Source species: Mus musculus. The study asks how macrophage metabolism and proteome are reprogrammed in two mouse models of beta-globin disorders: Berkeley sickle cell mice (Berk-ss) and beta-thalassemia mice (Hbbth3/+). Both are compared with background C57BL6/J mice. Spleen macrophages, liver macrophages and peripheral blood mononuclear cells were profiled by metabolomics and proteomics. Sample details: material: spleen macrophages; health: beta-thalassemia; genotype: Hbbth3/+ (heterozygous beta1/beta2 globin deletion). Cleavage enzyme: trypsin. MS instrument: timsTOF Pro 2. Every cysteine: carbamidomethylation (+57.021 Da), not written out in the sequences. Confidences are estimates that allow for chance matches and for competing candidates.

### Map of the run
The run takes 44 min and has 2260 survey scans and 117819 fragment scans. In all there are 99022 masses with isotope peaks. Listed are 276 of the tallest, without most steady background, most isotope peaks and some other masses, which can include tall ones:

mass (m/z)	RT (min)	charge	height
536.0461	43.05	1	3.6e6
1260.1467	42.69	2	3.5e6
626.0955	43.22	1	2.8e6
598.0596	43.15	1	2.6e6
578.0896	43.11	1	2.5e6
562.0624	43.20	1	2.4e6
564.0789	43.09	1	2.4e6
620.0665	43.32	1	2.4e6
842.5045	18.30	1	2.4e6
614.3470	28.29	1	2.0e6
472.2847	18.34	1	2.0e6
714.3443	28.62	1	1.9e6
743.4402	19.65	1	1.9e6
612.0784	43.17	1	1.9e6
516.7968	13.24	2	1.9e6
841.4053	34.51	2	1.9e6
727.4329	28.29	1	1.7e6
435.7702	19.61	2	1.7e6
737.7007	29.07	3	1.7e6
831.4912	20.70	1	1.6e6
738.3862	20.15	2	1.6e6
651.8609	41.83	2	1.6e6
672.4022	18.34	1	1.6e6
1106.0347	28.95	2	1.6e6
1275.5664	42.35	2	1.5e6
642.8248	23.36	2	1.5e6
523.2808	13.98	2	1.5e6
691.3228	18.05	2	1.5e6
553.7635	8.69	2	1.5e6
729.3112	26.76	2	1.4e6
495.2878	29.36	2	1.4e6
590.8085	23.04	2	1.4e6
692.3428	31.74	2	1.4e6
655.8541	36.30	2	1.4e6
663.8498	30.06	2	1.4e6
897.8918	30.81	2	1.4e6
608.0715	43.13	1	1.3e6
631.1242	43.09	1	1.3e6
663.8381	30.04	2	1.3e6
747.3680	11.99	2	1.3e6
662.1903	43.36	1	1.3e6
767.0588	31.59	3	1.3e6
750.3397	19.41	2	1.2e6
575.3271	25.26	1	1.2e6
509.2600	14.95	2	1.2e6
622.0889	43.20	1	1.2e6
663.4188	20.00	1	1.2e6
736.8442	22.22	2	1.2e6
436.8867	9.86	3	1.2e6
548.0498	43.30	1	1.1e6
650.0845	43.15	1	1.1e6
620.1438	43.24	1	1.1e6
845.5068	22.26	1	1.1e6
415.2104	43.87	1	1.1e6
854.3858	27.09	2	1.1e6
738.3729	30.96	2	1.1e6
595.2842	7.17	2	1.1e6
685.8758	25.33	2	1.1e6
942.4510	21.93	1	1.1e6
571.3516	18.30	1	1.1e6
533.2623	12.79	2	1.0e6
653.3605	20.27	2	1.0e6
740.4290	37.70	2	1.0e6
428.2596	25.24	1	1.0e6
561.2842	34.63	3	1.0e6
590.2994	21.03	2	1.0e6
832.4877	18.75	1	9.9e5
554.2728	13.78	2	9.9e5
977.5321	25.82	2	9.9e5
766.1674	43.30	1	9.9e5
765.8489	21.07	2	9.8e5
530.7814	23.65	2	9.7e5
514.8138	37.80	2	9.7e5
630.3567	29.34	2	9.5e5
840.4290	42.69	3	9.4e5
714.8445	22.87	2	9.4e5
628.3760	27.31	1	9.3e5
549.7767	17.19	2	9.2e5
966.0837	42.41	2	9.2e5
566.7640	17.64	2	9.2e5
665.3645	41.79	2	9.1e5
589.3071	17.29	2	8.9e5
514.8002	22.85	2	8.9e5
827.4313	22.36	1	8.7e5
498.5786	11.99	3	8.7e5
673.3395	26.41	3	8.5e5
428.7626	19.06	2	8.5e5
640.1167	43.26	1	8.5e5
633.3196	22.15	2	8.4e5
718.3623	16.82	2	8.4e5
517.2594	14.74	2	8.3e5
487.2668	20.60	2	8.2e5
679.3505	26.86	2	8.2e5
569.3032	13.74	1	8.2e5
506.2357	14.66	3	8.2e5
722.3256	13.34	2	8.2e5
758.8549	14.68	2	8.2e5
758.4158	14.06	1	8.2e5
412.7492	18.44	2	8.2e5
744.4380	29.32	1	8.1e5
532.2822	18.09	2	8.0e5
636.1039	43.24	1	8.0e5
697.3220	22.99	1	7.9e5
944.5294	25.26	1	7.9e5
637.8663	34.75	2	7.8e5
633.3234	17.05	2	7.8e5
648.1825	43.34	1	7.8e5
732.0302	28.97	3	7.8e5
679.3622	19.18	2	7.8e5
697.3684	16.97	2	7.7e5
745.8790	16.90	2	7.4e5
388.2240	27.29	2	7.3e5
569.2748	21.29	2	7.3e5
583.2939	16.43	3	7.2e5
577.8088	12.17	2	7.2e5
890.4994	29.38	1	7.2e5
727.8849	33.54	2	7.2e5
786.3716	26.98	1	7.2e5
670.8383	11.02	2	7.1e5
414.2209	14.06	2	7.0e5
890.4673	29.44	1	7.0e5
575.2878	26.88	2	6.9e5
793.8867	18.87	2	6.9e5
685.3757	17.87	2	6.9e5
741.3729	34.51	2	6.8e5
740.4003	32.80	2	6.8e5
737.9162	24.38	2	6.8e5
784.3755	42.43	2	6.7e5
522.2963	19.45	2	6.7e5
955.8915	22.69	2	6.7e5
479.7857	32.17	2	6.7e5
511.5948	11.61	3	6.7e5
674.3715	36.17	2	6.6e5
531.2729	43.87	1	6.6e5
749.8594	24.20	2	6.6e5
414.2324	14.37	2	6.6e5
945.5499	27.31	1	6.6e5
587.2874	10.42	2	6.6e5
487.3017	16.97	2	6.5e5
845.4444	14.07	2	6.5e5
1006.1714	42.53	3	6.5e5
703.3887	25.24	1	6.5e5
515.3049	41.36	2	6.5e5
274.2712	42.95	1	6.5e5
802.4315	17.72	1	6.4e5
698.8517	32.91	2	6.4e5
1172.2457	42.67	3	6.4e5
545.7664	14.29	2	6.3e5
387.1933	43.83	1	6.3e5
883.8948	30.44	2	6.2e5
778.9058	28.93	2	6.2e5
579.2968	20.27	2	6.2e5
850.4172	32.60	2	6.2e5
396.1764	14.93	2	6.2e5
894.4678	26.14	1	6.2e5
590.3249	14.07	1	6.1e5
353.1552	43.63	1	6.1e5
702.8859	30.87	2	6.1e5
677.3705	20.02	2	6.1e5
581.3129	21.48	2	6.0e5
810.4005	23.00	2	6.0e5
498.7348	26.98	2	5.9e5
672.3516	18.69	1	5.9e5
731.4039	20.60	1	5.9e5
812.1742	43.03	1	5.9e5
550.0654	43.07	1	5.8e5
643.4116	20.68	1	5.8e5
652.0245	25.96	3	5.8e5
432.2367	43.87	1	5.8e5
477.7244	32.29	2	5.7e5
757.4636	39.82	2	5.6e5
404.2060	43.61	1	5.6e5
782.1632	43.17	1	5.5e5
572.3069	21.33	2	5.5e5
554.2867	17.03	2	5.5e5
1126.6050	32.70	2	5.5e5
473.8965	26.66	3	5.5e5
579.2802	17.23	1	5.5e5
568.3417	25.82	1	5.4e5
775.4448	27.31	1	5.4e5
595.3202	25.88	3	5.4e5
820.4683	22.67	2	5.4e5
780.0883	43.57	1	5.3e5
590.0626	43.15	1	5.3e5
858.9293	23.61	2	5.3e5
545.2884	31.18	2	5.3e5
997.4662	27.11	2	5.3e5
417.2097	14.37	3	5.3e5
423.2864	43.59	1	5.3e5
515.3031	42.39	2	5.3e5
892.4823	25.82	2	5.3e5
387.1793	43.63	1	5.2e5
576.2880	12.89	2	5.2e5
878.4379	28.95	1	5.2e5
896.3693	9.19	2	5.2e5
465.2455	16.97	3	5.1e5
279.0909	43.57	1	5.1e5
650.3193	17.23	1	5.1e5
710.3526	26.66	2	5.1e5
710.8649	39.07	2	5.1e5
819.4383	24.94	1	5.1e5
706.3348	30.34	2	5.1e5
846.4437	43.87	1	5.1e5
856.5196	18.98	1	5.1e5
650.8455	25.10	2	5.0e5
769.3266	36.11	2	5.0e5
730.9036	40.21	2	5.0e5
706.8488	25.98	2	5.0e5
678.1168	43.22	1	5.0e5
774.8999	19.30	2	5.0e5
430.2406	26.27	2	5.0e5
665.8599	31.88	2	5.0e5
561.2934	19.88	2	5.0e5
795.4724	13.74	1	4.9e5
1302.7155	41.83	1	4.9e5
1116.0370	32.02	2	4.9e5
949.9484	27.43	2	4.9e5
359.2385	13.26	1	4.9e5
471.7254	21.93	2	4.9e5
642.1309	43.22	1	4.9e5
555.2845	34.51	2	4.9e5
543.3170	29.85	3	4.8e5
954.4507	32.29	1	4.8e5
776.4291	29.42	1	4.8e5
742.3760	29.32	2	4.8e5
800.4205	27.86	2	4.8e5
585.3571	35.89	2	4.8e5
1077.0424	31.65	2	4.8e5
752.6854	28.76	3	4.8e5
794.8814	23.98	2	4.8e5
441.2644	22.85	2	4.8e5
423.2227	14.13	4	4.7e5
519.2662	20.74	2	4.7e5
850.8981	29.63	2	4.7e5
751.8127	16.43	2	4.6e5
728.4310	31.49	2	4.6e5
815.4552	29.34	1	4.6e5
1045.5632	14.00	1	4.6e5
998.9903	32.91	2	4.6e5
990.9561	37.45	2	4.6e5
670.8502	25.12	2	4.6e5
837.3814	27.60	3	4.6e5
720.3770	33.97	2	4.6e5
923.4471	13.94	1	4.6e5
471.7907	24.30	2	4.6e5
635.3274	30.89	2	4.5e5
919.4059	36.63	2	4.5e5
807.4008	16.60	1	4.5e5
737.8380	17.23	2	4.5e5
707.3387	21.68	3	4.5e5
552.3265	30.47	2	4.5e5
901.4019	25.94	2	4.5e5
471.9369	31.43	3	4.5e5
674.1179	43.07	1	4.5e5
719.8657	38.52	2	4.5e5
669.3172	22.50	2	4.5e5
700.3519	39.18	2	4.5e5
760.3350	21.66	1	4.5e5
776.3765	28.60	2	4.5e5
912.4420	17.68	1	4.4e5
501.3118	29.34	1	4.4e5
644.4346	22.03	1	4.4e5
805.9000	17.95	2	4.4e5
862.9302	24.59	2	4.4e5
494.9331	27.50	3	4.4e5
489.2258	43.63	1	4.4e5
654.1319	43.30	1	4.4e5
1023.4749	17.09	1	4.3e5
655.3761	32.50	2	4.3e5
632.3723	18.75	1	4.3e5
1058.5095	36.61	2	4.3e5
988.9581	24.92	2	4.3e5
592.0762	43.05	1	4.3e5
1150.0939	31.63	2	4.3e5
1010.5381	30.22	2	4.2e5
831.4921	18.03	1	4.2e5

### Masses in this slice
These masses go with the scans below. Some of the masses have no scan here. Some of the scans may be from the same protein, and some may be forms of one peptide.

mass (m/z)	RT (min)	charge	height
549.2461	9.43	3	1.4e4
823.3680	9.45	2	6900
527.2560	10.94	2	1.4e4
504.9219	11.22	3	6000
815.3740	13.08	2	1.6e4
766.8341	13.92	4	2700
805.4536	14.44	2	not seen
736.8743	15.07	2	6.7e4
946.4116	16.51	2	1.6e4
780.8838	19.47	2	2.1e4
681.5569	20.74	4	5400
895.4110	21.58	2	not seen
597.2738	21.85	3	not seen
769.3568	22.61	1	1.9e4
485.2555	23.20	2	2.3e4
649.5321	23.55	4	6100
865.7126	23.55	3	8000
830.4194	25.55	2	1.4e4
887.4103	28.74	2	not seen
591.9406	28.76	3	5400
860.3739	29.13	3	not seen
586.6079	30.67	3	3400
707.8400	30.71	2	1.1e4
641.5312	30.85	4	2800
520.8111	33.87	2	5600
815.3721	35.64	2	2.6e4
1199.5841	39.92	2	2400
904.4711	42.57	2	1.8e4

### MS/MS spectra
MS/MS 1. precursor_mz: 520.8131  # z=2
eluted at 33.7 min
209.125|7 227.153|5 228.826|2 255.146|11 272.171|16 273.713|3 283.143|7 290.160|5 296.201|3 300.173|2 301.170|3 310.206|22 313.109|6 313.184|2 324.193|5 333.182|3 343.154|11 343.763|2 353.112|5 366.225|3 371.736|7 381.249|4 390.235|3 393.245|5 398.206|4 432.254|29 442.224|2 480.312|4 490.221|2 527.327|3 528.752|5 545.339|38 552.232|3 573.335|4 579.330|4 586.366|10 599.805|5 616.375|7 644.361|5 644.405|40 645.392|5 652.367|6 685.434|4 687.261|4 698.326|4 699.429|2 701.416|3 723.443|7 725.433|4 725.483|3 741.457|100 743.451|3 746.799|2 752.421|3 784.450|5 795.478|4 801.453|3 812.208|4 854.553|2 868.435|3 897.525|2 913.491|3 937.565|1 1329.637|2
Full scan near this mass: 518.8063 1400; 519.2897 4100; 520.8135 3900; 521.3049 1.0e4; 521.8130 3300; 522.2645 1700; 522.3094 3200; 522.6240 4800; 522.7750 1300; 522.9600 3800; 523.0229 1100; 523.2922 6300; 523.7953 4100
Putative peptide: WLPVLVASR
Est. probability: 99%
Fragment annotation: 272.171 a2, 300.173 b2, 333.182 y3, 432.254 y4, 480.312 internal PVLVA, 527.327 y5-H2O, 545.339 y5, 644.405 y6, 723.443 y7-H2O, 741.457 y7, 854.553 y8

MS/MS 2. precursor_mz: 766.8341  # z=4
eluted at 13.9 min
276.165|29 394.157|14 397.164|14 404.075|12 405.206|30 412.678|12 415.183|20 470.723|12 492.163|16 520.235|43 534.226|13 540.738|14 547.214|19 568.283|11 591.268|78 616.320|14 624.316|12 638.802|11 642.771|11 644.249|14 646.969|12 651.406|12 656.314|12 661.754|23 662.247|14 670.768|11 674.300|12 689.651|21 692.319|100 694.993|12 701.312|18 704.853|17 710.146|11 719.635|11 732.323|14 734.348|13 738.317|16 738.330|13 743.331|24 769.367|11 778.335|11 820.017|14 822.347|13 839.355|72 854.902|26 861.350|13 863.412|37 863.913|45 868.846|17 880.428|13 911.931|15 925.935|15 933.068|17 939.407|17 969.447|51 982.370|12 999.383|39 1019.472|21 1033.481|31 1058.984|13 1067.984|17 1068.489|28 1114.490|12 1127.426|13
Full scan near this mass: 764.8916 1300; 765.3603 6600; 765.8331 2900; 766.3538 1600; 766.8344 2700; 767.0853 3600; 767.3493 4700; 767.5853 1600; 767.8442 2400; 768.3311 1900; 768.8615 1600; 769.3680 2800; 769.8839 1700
Putative peptide: SQEM[+15.9949]VHLVNKEPSETPDQCM[+15.9949]TADETR
Est. probability: 99%
Fragment annotation: 276.165 y2, 405.206 y3, 412.678 b7-NH3++, 415.183 internal PSET, 470.723 b8++, 520.235 y4, 591.268 y5, 656.314 b11++, 661.754 y11-NH3++, 674.300 y6-H2O, 692.319 y6, 704.853 b12++, 839.355 y7, 854.902 b15-NH3++, 863.412 b15++, 863.913 b15++ isotope, 868.846 y15-NH3++, 911.931 b16++, 969.447 b17++, 982.370 y8-NH3, 999.383 y8, 1033.481 b18++, 1127.426 y9

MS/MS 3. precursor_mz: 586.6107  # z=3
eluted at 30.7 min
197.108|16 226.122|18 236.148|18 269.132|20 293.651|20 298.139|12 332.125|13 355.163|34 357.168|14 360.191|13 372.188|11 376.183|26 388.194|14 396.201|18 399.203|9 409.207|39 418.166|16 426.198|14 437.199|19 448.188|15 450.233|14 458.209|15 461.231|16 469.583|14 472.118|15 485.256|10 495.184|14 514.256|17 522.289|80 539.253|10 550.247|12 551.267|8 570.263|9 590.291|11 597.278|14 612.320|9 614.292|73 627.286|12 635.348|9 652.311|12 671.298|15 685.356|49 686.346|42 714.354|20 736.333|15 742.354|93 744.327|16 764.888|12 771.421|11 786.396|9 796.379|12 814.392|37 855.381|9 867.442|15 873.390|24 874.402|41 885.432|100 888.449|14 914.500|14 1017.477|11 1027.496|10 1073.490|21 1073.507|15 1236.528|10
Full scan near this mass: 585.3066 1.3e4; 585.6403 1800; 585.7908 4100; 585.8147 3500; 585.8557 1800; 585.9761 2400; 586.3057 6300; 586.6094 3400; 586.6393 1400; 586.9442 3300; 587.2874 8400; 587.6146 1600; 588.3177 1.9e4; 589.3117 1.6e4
Putative peptide: KMGAPEAGMAEYLFDK
Est. probability: 99%
Fragment annotation: 298.139 internal APE, 332.125 internal MAE, 376.183 internal LFD, 388.194 b4, 409.207 y3, 437.199 b9++, 485.256 b5, 522.289 y4, 614.292 b6, 685.356 y5, 714.354 a8, 742.354 b8, 796.379 y6-H2O, 814.392 y6, 855.381 b9-H2O, 873.390 b9, 885.432 y7, 1236.528 b12

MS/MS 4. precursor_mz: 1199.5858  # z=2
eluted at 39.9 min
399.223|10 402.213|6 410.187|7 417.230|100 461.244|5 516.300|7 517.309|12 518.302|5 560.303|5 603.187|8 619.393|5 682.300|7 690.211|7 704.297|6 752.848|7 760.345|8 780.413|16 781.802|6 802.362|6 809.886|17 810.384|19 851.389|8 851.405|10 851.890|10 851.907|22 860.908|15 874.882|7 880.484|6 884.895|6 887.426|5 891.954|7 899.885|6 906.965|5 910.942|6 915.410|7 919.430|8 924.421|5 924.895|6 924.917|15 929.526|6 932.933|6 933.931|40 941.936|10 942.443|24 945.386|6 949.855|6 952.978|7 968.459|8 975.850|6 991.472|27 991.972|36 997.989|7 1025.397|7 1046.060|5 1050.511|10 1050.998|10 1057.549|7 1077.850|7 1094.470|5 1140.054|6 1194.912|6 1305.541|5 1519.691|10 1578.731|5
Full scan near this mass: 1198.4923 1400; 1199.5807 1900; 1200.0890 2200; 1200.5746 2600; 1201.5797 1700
Putative peptide: NEDEDSPNKLYTLVTYVPVTT
Est. probability: 90%
Fragment annotation: 399.223 y4-H2O, 417.230 y4, 516.300 y5, 603.187 b5, 690.211 b6, 760.345 b13++, 780.413 y7, 809.886 b14++, 810.384 b14++ isotope, 851.405 b15-H2O++, 851.890 b15-NH3++, 932.933 b16-H2O++, 941.936 b16++, 991.472 b17++, 991.972 b17++ isotope, 1140.054 b20++, 1305.541 b11, 1519.691 b13

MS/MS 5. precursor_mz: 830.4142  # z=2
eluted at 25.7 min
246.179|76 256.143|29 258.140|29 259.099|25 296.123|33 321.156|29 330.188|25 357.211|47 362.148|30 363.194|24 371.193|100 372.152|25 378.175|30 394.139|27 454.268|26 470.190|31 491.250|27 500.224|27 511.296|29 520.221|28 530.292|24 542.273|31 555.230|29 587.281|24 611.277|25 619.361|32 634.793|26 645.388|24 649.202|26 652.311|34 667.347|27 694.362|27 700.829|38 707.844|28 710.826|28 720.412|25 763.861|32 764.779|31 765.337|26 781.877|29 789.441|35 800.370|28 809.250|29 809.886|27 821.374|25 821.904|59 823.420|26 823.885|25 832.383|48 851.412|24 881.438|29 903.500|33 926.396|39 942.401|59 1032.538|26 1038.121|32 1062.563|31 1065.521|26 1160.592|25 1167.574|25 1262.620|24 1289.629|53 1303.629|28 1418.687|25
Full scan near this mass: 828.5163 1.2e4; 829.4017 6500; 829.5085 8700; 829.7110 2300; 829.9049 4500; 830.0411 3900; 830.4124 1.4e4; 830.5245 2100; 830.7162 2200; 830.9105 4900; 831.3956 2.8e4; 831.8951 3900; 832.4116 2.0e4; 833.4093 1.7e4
Putative peptide: LQEEQENAPEFVKV
Est. probability: 99%
Fragment annotation: 246.179 y2, 371.193 b3, 372.152 internal QEN, 611.277 b5-NH3, 700.829 y12-H2O++, 789.441 y7, 821.904 p-NH3++, 903.500 y8, 942.401 b8, 1032.538 y9, 1160.592 y10, 1289.629 y11, 1418.687 y12

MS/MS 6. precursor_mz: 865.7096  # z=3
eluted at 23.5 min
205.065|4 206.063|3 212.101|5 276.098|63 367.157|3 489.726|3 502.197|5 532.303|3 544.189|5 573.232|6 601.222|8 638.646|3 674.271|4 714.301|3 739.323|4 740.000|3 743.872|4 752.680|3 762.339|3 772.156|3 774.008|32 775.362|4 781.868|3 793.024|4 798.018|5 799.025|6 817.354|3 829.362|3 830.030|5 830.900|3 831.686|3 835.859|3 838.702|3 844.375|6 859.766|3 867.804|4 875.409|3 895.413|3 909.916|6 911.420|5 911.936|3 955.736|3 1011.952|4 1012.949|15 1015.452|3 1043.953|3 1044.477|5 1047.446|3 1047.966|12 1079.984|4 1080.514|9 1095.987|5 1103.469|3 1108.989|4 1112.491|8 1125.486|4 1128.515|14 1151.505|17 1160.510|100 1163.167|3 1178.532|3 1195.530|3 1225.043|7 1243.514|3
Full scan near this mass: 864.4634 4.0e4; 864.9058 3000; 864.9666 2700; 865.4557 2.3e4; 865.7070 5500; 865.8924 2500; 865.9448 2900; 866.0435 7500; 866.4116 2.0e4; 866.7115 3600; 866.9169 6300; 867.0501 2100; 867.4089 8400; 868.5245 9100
Putative peptide: M[+15.9949]GAPEAGM[+15.9949]AEYLFDKHTLGHGDES
Est. probability: 90%
Fragment annotation: 205.065 b2, 212.101 b3-CH4SO, 276.098 b3, 502.197 b5, 573.232 b6, 601.222 y6, 714.301 y7, 774.008 y21+++, 844.375 p-CH4SO+++, 909.916 y16++, 1011.952 y18++, 1047.446 y19++, 1080.514 y10, 1103.469 y20-NH3++, 1128.515 y21-CH4SO++, 1151.505 y21-H2O++, 1160.510 y21++, 1195.530 y11

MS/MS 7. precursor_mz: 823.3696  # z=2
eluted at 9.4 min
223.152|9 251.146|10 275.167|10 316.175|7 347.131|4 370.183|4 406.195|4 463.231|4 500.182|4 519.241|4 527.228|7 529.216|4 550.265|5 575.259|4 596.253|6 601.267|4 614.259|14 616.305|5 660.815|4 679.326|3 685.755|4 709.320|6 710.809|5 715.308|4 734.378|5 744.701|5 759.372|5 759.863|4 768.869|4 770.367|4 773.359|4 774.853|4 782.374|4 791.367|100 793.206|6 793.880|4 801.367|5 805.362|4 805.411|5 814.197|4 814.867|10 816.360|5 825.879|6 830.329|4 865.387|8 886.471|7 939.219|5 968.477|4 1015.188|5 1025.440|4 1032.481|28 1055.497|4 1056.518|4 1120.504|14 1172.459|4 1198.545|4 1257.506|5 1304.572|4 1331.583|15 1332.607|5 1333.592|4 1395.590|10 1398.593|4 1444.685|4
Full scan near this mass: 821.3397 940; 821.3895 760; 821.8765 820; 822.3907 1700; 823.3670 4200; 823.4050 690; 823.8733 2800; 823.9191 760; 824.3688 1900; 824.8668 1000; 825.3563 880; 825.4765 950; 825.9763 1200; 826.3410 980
Putative peptide: HLM[+15.9949]ESPANEM[+15.9949]TPTR
Est. probability: 90%
Fragment annotation: 223.152 a2, 251.146 b2, 463.231 b4-CH4SO, 527.228 b4, 550.265 b5-CH4SO, 596.253 b5-H2O, 614.259 b5, 791.367 p-CH4SO++, 814.867 p-NH3++, 968.477 y9-CH4SO, 1025.440 b9, 1032.481 y9, 1172.459 b10, 1331.583 y12-CH4SO, 1395.590 y12

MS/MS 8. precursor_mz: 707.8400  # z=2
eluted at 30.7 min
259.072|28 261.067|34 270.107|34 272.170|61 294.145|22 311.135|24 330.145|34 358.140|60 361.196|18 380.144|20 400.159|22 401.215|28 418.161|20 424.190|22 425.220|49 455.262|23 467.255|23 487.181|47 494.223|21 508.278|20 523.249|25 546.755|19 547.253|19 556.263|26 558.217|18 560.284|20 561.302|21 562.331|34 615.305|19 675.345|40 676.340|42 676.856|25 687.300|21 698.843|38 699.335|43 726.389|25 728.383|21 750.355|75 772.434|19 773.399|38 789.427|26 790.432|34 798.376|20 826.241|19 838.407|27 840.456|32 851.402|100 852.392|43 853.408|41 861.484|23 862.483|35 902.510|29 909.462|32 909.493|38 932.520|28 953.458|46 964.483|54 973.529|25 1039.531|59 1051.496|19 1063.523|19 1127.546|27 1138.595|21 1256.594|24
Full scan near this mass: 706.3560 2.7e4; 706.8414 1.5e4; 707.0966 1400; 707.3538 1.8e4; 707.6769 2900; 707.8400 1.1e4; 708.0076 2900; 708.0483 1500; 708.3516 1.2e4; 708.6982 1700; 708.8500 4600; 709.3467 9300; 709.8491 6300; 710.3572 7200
Putative peptide: ASEYLTYWEPR
Est. probability: 99%
Fragment annotation: 270.107 b3-H2O, 272.170 y2, 380.144 internal SEY, 401.215 y3, 750.355 y5, 851.402 y6, 964.483 y7, 1127.546 y8, 1256.594 y9

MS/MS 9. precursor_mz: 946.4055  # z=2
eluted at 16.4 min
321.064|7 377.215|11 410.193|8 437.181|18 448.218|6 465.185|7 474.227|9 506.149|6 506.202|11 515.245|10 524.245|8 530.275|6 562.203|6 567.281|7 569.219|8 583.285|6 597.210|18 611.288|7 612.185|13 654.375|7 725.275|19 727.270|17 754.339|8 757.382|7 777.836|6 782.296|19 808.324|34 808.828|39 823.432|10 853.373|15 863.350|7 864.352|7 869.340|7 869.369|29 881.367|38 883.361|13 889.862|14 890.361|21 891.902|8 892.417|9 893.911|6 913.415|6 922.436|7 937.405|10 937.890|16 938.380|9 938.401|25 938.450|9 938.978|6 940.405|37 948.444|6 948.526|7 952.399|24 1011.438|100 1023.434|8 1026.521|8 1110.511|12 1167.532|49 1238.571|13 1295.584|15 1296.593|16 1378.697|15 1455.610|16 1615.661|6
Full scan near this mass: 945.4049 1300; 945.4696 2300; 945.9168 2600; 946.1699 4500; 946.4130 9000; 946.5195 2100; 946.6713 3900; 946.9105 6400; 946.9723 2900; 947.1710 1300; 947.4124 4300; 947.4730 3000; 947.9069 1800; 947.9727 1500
Putative peptide: IYCCGAGVAADTEM[+15.9949]TTR
Est. probability: 99%
Fragment annotation: 377.215 y3, 437.181 b3, 524.245 y4, 569.219 a4, 597.210 b4, 725.275 b6, 754.339 y6, 782.296 b7, 808.324 y15++, 808.828 y15++ isotope, 853.373 a8, 863.350 b8-H2O, 864.352 b8-H2O isotope, 869.369 y7, 881.367 b8, 889.862 y16++, 890.361 y16++ isotope, 937.405 p-H2O++, 937.890 p-NH3++, 940.405 y8, 952.399 b9, 1011.438 y9, 1023.434 b10, 1110.511 y10, 1167.532 y11, 1238.571 y12, 1295.584 y13, 1296.593 y13 isotope, 1455.610 y14, 1615.661 y15

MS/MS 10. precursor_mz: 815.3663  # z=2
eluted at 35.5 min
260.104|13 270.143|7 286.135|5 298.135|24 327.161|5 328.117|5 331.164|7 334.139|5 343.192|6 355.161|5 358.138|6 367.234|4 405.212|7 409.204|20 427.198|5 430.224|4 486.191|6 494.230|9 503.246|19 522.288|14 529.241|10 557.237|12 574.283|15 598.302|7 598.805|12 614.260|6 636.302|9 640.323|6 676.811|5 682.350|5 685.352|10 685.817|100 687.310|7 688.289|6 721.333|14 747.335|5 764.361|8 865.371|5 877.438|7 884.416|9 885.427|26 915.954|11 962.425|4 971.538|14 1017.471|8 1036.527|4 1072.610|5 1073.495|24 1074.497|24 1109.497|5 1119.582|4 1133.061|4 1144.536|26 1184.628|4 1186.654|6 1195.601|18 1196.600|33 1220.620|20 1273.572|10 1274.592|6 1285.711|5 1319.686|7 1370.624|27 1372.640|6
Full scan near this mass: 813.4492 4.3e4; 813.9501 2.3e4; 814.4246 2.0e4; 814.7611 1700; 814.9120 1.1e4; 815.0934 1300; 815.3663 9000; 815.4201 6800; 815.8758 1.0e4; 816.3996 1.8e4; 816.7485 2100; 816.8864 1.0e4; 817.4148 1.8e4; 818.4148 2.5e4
Compared with scan 3, this peptide measures about 128.09 Da lighter. Shared peaks include that scan's y3, y4, y5 and y7. Moved by the same mass: scan 3's b4 to 260.104 (b3 here), b8 to 614.260 (b7 here).
Putative peptide: MGAPEAGMAEYLFDK
Est. probability: 99%
Fragment annotation: 260.104 b3, 355.161 internal GAPE, 409.204 y3, 522.288 y4, 529.241 a6, 557.237 b6, 614.260 b7, 676.811 y12-H2O++, 685.352 y5, 685.817 y12++, 721.333 y13++, 885.427 y7, 1073.495 y9, 1074.497 y9 isotope, 1144.536 y10, 1273.572 y11, 1370.624 y12

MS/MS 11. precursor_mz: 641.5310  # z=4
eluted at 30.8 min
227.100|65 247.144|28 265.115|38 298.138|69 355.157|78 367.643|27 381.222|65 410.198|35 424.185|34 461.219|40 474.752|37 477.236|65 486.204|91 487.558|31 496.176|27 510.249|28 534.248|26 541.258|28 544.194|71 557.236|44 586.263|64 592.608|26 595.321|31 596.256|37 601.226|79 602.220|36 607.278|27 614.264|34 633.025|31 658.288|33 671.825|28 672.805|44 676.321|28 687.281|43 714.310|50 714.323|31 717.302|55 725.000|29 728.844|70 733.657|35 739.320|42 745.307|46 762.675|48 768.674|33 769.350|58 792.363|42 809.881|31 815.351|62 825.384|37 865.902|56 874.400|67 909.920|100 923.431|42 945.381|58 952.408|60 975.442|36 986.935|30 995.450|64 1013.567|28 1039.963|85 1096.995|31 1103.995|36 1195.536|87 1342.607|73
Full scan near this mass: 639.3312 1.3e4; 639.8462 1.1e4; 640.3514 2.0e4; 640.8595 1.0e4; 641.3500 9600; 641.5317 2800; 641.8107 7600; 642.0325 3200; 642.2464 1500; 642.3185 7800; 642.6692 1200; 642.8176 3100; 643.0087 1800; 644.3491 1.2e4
Compared with scan 6, the neutral mass is about 32.01 Da lighter. The peaks in common include that scan's y6, y7, y11 and y16++.
Putative peptide: MGAPEAGMAEYLFDKHTLGHGDES
Est. probability: 99%
Fragment annotation: 298.138 internal APE, 477.236 internal AEYL, 486.204 b5, 544.194 y5, 557.236 b6, 596.256 b7-H2O, 601.226 y6, 614.264 b7, 714.310 y7, 745.307 b8, 768.674 y21+++, 792.363 y22+++, 809.881 y14++, 815.351 y8, 865.902 b16-H2O++, 874.400 y15++, 909.920 y16++, 945.381 b10, 952.408 y9, 975.442 y17++, 995.450 y18-NH3++, 1103.995 y20++, 1195.536 y11, 1342.607 y12

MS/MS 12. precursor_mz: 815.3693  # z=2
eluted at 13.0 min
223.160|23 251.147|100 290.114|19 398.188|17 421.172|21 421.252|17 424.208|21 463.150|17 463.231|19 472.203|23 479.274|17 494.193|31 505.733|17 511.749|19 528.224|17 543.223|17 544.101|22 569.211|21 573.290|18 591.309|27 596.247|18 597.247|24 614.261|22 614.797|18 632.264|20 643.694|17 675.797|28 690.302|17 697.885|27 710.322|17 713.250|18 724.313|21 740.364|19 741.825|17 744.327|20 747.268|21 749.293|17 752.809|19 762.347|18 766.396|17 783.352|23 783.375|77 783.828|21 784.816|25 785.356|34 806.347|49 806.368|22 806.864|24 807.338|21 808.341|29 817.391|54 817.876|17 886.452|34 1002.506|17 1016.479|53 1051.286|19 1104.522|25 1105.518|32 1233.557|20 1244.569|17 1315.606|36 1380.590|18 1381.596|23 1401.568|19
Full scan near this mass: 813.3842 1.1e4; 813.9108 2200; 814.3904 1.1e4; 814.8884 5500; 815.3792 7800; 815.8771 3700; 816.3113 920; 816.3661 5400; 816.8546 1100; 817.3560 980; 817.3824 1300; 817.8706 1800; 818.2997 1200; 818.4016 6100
Against scan 7, this peptide measures about 16.00 Da lighter. The peaks in common include scan 7's b2 and b5. Shifted by that mass: that scan's y9 to 1016.479.
Putative peptide: HLM[+15.9949]ESPANEMTPTR
Est. probability: 60%
Fragment annotation: 251.147 b2, 398.188 b3, 463.231 b4-CH4SO, 596.247 b5-H2O, 614.261 b5, 690.302 y12++, 783.375 p-CH4SO++, 806.368 p-H2O++, 806.864 p-NH3++, 1016.479 y9

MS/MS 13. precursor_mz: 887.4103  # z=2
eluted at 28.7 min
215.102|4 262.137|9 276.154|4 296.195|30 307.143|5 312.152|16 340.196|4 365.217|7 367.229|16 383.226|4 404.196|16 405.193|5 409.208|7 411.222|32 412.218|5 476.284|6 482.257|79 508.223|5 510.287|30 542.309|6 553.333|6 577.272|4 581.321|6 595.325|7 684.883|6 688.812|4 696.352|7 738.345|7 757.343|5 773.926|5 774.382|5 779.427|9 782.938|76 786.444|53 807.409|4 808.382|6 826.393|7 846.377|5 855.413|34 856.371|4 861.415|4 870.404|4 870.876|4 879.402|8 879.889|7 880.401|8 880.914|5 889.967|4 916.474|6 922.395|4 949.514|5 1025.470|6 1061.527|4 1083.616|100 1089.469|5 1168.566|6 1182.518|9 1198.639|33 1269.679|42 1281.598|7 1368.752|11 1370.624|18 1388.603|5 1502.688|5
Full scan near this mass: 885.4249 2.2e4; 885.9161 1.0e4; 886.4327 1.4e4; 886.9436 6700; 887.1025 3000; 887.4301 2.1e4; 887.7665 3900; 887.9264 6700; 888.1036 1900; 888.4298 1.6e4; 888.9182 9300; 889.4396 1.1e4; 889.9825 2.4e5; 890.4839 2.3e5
Compared with scan 10, this peptide measures about 144.09 Da heavier. Shared peaks include that scan's y3 and y12. Shifted by that mass: scan 10's b3 to 404.196 (b4 here).
Putative peptide: KM[+15.9949]GAPEAGMAEYLFDK
Est. probability: 90%
Fragment annotation: 262.137 y2, 340.196 b4-CH4SO, 404.196 b4, 409.208 y3, 855.413 p-CH4SO++, 1025.470 b11-CH4SO, 1089.469 b11, 1370.624 y12

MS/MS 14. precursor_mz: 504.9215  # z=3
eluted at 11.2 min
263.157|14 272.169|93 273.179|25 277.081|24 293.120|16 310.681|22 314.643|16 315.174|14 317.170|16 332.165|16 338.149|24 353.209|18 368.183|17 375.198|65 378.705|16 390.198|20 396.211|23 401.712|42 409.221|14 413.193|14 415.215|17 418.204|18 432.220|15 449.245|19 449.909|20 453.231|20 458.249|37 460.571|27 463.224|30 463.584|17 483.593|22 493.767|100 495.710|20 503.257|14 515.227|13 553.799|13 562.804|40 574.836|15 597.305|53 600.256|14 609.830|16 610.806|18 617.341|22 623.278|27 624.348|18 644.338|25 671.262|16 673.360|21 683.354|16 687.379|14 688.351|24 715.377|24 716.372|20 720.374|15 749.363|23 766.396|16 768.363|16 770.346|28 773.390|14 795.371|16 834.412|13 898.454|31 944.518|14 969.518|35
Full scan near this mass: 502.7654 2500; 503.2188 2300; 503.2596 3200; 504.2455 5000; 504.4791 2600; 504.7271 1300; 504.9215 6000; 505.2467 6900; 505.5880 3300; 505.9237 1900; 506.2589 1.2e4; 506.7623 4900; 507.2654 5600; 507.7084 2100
Putative peptide: M[+15.9949]ELHALSTGREPR
Est. probability: 99%
Fragment annotation: 272.169 y2, 277.081 b2, 315.174 internal TGR, 375.198 y10+++, 401.712 y7++, 449.245 y8-H2O++, 458.249 y8++, 463.224 b4-CH4SO, 493.767 y9++, 597.305 y5-NH3, 609.830 y11-H2O++, 683.354 y12++, 715.377 y6

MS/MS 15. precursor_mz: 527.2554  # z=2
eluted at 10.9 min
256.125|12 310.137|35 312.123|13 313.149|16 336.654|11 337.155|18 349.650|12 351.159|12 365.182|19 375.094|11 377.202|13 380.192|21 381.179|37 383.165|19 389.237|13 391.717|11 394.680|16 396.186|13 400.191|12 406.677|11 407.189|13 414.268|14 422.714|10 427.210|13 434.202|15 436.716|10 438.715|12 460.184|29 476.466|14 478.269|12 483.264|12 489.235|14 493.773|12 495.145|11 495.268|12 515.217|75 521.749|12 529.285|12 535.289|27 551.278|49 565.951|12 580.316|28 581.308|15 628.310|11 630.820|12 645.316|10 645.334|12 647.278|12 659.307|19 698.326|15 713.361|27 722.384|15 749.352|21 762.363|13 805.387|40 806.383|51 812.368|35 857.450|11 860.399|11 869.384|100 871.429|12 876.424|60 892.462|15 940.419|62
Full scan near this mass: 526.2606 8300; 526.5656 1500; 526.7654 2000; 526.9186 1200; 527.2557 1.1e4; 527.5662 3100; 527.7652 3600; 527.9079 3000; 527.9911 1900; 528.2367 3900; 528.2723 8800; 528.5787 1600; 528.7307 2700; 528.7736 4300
Putative peptide: IAGNM[+15.9949]GLAM[+31.9898]K
Est. probability: 90%
Fragment annotation: 310.137 y2, 381.179 y3, 551.278 y5, 698.326 y6, 805.387 y8-CH4SO, 812.368 y7, 869.384 y8, 876.424 y9-CH4SO, 940.419 y9

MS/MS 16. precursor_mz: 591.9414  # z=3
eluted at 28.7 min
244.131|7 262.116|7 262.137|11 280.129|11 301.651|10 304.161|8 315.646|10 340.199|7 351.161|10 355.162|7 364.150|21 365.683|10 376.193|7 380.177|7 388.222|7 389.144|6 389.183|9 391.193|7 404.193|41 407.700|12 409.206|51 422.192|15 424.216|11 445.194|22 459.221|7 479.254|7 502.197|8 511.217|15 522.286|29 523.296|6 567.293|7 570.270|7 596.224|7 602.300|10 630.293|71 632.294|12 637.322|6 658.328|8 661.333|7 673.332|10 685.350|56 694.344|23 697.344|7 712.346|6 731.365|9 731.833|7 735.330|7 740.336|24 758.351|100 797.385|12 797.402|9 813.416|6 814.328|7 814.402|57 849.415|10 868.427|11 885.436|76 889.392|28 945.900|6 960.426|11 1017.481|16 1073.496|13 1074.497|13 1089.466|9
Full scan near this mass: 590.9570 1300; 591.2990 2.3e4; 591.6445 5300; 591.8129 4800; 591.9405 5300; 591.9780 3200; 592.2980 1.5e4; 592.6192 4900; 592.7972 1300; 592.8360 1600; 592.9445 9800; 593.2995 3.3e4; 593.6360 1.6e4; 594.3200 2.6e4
The same neutral mass as scan 13, at another charge and at about the same time. Recurring here: scan 13's b4, b11, y2 and y3.
Putative peptide: KM[+15.9949]GAPEAGMAEYLFDK
Est. probability: 99%
Fragment annotation: 244.131 y2-H2O, 262.137 y2, 315.646 b6++, 340.199 b4-CH4SO, 351.161 b7++, 355.162 internal GAPE, 364.150 internal AEY, 389.144 internal EAGM, 391.193 y3-H2O, 404.193 b4, 407.700 y6++, 409.206 y3, 445.194 b9++, 522.286 y4, 630.293 b6, 637.322 b7-CH4SO, 685.350 y5, 694.344 b8-CH4SO, 740.336 b8-H2O, 758.351 b8, 797.385 y6-NH3, 814.402 y6, 885.436 y7, 889.392 b9, 960.426 b10, 1073.496 y9, 1074.497 y9 isotope, 1089.466 b11

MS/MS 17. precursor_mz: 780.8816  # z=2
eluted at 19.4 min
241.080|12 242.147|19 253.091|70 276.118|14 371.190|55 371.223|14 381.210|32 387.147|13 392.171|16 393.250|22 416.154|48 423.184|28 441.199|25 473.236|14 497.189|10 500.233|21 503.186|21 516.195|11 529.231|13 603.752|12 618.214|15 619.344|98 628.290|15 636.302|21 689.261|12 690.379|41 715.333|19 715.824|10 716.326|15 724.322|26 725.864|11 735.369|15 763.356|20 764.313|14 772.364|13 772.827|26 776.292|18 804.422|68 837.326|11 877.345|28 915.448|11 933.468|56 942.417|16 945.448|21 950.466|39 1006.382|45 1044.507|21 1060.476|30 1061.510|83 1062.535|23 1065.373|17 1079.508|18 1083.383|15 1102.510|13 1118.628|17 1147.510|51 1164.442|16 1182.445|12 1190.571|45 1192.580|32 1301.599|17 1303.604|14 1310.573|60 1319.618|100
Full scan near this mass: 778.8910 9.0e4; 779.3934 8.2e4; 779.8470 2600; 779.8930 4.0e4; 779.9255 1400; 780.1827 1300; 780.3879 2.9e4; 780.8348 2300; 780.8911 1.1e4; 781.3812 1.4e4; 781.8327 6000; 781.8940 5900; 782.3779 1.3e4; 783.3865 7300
Compared with scan 5, this peptide measures about 99.07 Da lighter. The peaks in common include that scan's b3 and b8. Shifted by that mass: that scan's y7 to 690.379 (y6 here), y8 to 804.422 (y7 here), y9 to 933.468 (y8 here), y10 to 1061.510 (y9 here), y11 to 1190.571 (y10 here).
Putative peptide: LQEEQENAPEFVK
Est. probability: 99%
Fragment annotation: 242.147 b2, 371.190 b3, 387.147 internal QEE, 393.250 y3, 473.236 internal PEFV, 500.233 b4, 516.195 internal EEQE, 619.344 y5, 628.290 b5, 690.379 y6, 715.333 y12-H2O++, 715.824 y12-NH3++, 716.326 y12-NH3++ isotope, 772.364 p-NH3++, 804.422 y7, 915.448 y8-H2O, 933.468 y8, 942.417 b8, 1044.507 y9-NH3, 1061.510 y9, 1190.571 y10, 1301.599 y11-H2O, 1319.618 y11

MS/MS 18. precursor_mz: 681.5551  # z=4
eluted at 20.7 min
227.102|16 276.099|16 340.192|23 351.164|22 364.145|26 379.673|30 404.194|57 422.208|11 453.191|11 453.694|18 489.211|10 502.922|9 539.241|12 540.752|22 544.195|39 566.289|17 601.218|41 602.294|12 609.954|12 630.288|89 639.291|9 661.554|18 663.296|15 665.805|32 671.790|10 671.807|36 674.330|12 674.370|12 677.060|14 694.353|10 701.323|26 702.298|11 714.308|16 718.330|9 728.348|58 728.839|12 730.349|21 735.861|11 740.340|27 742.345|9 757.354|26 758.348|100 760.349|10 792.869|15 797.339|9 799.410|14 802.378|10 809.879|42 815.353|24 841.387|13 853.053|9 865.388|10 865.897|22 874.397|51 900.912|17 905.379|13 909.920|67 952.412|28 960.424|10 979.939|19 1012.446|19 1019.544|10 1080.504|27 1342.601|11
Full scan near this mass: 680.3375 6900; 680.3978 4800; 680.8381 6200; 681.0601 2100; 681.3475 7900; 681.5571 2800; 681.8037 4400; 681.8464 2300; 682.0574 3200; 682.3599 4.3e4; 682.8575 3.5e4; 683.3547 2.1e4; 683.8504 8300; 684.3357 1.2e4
Compared with scan 6, this peptide measures about 128.08 Da heavier. Shared peaks include that scan's y6, y7, y10 and y16++. Moved by the same mass: that scan's b5 to 630.288 (b6 here), b6 to 701.323 (b7 here).
Putative peptide: KM[+15.9949]GAPEAGM[+15.9949]AEYLFDKHTLGHGDES
Est. probability: 99%
Fragment annotation: 227.102 internal PE, 276.099 internal M[+15.9949]GA, 351.164 b7++, 379.673 b8++, 404.194 b4, 453.191 b9++, 540.752 y10++, 544.195 y5, 566.289 b6-CH4SO, 601.218 y6, 602.294 a6, 630.288 b6, 663.296 y12-NH3++, 671.807 y12++, 677.060 p-H2O++++, 694.353 b8-CH4SO, 701.323 b7, 714.308 y7, 728.348 y13++, 730.349 a8, 740.340 b8-H2O, 758.348 b8, 797.339 y8-H2O, 809.879 y14++, 815.353 y8, 841.387 b9-CH4SO, 865.388 y15-H2O++, 865.897 y15-NH3++, 874.397 y15++, 900.912 y16-H2O++, 905.379 b9, 909.920 y16++, 952.412 y9, 1080.504 y10, 1342.601 y12

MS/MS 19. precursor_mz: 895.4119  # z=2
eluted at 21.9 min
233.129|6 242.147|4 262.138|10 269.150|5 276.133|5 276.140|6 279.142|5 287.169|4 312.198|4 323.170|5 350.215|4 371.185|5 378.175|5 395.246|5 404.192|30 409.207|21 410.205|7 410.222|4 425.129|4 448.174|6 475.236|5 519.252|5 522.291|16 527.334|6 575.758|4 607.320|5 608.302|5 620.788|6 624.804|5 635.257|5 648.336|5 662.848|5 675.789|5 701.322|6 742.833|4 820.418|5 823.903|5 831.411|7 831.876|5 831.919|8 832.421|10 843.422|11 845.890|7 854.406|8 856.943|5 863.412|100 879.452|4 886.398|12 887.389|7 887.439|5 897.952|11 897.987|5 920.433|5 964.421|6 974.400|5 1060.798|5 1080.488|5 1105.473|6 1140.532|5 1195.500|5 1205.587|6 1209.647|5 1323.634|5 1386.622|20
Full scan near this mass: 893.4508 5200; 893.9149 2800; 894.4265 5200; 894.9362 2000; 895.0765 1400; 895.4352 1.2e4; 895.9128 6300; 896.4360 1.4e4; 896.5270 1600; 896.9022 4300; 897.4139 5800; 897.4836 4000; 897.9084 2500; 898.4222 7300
Relative to scan 13, the neutral mass is about 16.00 Da heavier. Shared peaks include that scan's b4, y2 and y3. Moved by the same mass: scan 13's b11 to 1105.473, y12 to 1386.622.
Putative peptide: KM[+15.9949]GAPEAGM[+15.9949]AEYLFDK
Est. probability: 90%
Fragment annotation: 262.138 y2, 276.140 b2, 404.192 b4, 409.207 y3, 522.291 y4, 701.322 b7, 863.412 p-CH4SO++, 886.398 p-H2O++, 887.389 b9-H2O, 1105.473 b11, 1386.622 y12

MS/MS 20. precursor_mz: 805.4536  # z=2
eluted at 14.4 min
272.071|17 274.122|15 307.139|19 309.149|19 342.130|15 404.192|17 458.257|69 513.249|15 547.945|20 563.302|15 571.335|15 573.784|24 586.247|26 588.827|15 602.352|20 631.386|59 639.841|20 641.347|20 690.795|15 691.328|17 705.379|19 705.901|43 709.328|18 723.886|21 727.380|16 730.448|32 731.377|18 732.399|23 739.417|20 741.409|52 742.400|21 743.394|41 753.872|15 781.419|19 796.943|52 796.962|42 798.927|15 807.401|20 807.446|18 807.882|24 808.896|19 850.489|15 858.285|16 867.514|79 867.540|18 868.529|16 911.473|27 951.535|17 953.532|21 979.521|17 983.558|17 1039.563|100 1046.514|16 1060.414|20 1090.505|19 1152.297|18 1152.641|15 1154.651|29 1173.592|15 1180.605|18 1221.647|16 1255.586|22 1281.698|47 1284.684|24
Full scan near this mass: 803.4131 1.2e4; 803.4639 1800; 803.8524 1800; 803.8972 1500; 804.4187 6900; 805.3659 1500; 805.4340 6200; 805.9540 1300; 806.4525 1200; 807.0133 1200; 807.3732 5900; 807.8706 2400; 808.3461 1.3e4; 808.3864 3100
Putative peptide: SIKELGDHVTNLRK
Est. probability: 99%
Fragment annotation: 458.257 b4, 571.335 b5, 631.386 y5, 641.347 y11++, 723.886 b13-NH3++, 730.448 y6, 732.399 b13++, 743.394 b7, 796.943 p-NH3++, 850.489 y7-NH3, 867.514 y7, 979.521 b9, 1039.563 y9, 1152.641 y10, 1281.698 y11

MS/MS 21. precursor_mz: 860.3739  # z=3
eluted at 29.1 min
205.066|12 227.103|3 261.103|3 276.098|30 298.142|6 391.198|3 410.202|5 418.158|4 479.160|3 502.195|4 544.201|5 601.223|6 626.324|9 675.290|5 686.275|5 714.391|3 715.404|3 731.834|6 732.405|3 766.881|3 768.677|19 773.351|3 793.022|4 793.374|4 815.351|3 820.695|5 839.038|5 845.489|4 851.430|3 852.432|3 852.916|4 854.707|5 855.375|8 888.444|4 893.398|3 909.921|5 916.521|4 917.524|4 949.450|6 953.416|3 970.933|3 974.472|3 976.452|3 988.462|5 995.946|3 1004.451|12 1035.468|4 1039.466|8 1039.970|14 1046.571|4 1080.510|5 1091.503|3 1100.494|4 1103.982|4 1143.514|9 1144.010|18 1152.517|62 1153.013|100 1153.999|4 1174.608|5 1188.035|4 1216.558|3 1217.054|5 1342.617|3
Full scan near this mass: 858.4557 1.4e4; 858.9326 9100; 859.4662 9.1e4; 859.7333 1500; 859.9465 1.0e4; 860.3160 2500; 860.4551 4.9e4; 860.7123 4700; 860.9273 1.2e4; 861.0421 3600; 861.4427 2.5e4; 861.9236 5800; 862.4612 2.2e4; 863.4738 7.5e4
Relative to scan 6, the neutral mass is about 16.01 Da lighter. Shared peaks include that scan's b2, b3, b5, y6, y10 and y16++. Shifted by that mass, divided by the ion's charge: scan 6's y19++ to 1039.466, y21++ to 1152.517, y21+++ to 768.677.
Putative peptide: M[+15.9949]GAPEAGMAEYLFDKHTLGHGDES
Est. probability: 90%
Fragment annotation: 205.066 b2, 276.098 b3, 298.142 internal APE, 391.198 internal FDK, 502.195 b5, 544.201 y5, 601.223 y6, 768.677 y21+++, 815.351 y8, 854.707 p-NH3+++, 909.921 y16++, 1039.466 y19++, 1039.970 y19++ isotope, 1080.510 y10, 1103.982 y20++, 1143.514 y21-H2O++, 1144.010 y21-NH3++, 1152.517 y21++, 1153.013 y21++ isotope, 1188.035 y22++, 1216.558 y23++, 1217.054 y23++ isotope, 1342.617 y12

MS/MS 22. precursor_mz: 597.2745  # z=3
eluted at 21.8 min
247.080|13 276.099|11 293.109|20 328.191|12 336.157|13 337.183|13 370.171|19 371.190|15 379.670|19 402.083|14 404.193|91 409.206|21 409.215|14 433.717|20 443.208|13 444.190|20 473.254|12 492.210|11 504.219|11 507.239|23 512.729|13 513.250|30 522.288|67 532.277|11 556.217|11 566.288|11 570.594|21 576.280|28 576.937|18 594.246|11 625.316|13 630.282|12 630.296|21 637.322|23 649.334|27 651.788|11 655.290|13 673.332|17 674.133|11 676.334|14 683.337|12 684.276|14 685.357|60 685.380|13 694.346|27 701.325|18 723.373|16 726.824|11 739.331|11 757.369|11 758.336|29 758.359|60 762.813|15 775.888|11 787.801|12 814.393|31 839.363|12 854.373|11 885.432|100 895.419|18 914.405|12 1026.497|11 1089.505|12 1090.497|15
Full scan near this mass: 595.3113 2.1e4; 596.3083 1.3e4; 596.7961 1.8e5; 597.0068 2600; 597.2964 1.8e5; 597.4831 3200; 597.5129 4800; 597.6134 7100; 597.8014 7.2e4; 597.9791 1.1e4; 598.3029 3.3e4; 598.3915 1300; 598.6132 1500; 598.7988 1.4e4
The same neutral mass as scan 19, in a different charge state and at about the same time. Shared peaks include scan 19's b4, b7, y3 and y4.
Putative peptide: KM[+15.9949]GAPEAGM[+15.9949]AEYLFDK
Est. probability: 99%
Fragment annotation: 276.099 internal M[+15.9949]GA, 404.193 b4, 409.206 y3, 444.190 b9-H2O++, 522.288 y4, 566.288 b6-CH4SO, 630.296 b6, 673.332 a7, 685.357 y5, 694.346 b8-CH4SO, 701.325 b7, 758.359 b8, 814.393 y6, 885.432 y7, 1089.505 y9

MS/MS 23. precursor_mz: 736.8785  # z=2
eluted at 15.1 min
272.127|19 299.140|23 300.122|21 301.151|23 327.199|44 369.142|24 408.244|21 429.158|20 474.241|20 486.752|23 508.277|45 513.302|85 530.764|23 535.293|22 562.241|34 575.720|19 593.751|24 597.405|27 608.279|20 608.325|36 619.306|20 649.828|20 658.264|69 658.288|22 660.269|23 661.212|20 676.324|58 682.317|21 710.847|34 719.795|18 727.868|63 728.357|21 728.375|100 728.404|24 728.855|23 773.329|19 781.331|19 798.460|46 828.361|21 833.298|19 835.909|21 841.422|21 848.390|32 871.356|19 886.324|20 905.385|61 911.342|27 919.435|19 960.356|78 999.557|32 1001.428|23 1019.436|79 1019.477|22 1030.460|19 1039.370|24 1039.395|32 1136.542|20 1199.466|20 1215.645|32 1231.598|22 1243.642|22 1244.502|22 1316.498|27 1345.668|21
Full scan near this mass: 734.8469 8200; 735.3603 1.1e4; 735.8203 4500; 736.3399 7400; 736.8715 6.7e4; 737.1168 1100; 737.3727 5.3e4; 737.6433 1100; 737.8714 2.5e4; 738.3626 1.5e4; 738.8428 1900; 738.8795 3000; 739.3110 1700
Putative peptide: KLVINGGN[+0.9840]GTVEDR
Est. probability: 75%
Fragment annotation: 327.199 internal VIN, 619.306 y5, 649.828 b13++, 676.324 y6, 728.375 p-NH3++, 773.329 y7-H2O, 848.390 y8, 905.385 y9, 1001.428 y10-H2O, 1019.436 y10, 1231.598 y12

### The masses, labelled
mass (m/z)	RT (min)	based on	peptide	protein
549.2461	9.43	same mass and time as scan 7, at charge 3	HLM[+15.9949]ESPANEM[+15.9949]TPTR	Lap3
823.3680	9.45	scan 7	HLM[+15.9949]ESPANEM[+15.9949]TPTR	Lap3
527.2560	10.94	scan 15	IAGNM[+15.9949]GLAM[+31.9898]K	Scp2
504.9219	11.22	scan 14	M[+15.9949]ELHALSTGREPR	Psmb10
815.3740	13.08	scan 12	HLM[+15.9949]ESPANEMTPTR (uncertain)	Lap3, if the peptide is right
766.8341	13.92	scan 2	SQEM[+15.9949]VHLVNKEPSETPDQCM[+15.9949]TADETR	Cd44
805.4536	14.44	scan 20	SIKELGDHVTNLRK	Fth1
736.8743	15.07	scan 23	KLVINGGN[+0.9840]GTVEDR (uncertain)	Cd44, if the peptide is right
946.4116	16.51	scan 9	IYCCGAGVAADTEM[+15.9949]TTR	Psmb10
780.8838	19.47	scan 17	LQEEQENAPEFVK	Fam107b
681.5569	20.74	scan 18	KM[+15.9949]GAPEAGM[+15.9949]AEYLFDKHTLGHGDES	Fth1
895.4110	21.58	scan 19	KM[+15.9949]GAPEAGM[+15.9949]AEYLFDK	Fth1
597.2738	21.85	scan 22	KM[+15.9949]GAPEAGM[+15.9949]AEYLFDK	Fth1
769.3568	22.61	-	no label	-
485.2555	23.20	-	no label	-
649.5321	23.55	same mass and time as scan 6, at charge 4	M[+15.9949]GAPEAGM[+15.9949]AEYLFDKHTLGHGDES	Fth1
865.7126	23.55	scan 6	M[+15.9949]GAPEAGM[+15.9949]AEYLFDKHTLGHGDES	Fth1
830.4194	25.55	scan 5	LQEEQENAPEFVKV	Fam107b
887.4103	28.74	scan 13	KM[+15.9949]GAPEAGMAEYLFDK	Fth1
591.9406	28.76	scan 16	KM[+15.9949]GAPEAGMAEYLFDK	Fth1
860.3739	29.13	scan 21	M[+15.9949]GAPEAGMAEYLFDKHTLGHGDES	Fth1
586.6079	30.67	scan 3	KMGAPEAGMAEYLFDK	Fth1
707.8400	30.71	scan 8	ASEYLTYWEPR	F5
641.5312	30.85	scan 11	MGAPEAGMAEYLFDKHTLGHGDES	Fth1
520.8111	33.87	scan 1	WLPVLVASR	Slc29a1
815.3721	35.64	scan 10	MGAPEAGMAEYLFDK	Fth1
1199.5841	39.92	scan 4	NEDEDSPNKLYTLVTYVPVTT	Rpl31
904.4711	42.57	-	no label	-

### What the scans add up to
- Scans 3, 6, 10, 11, 13, 16, 18, 19, 20, 21 and 22: 5 peptides of Ferritin heavy chain (Fth1, P09528). These scans cover residues 145-182 of its 182 residues.
- Scans 5 and 17: 2 peptides of Protein FAM107B (Fam107b, Q3TGF2). These scans cover residues 101-114 of its 131 residues.
- Scans 9 and 14: 2 peptides of Proteasome subunit beta type-10 (Psmb10, O35955). These scans cover residues 80-96 and 102-114 of its 273 residues.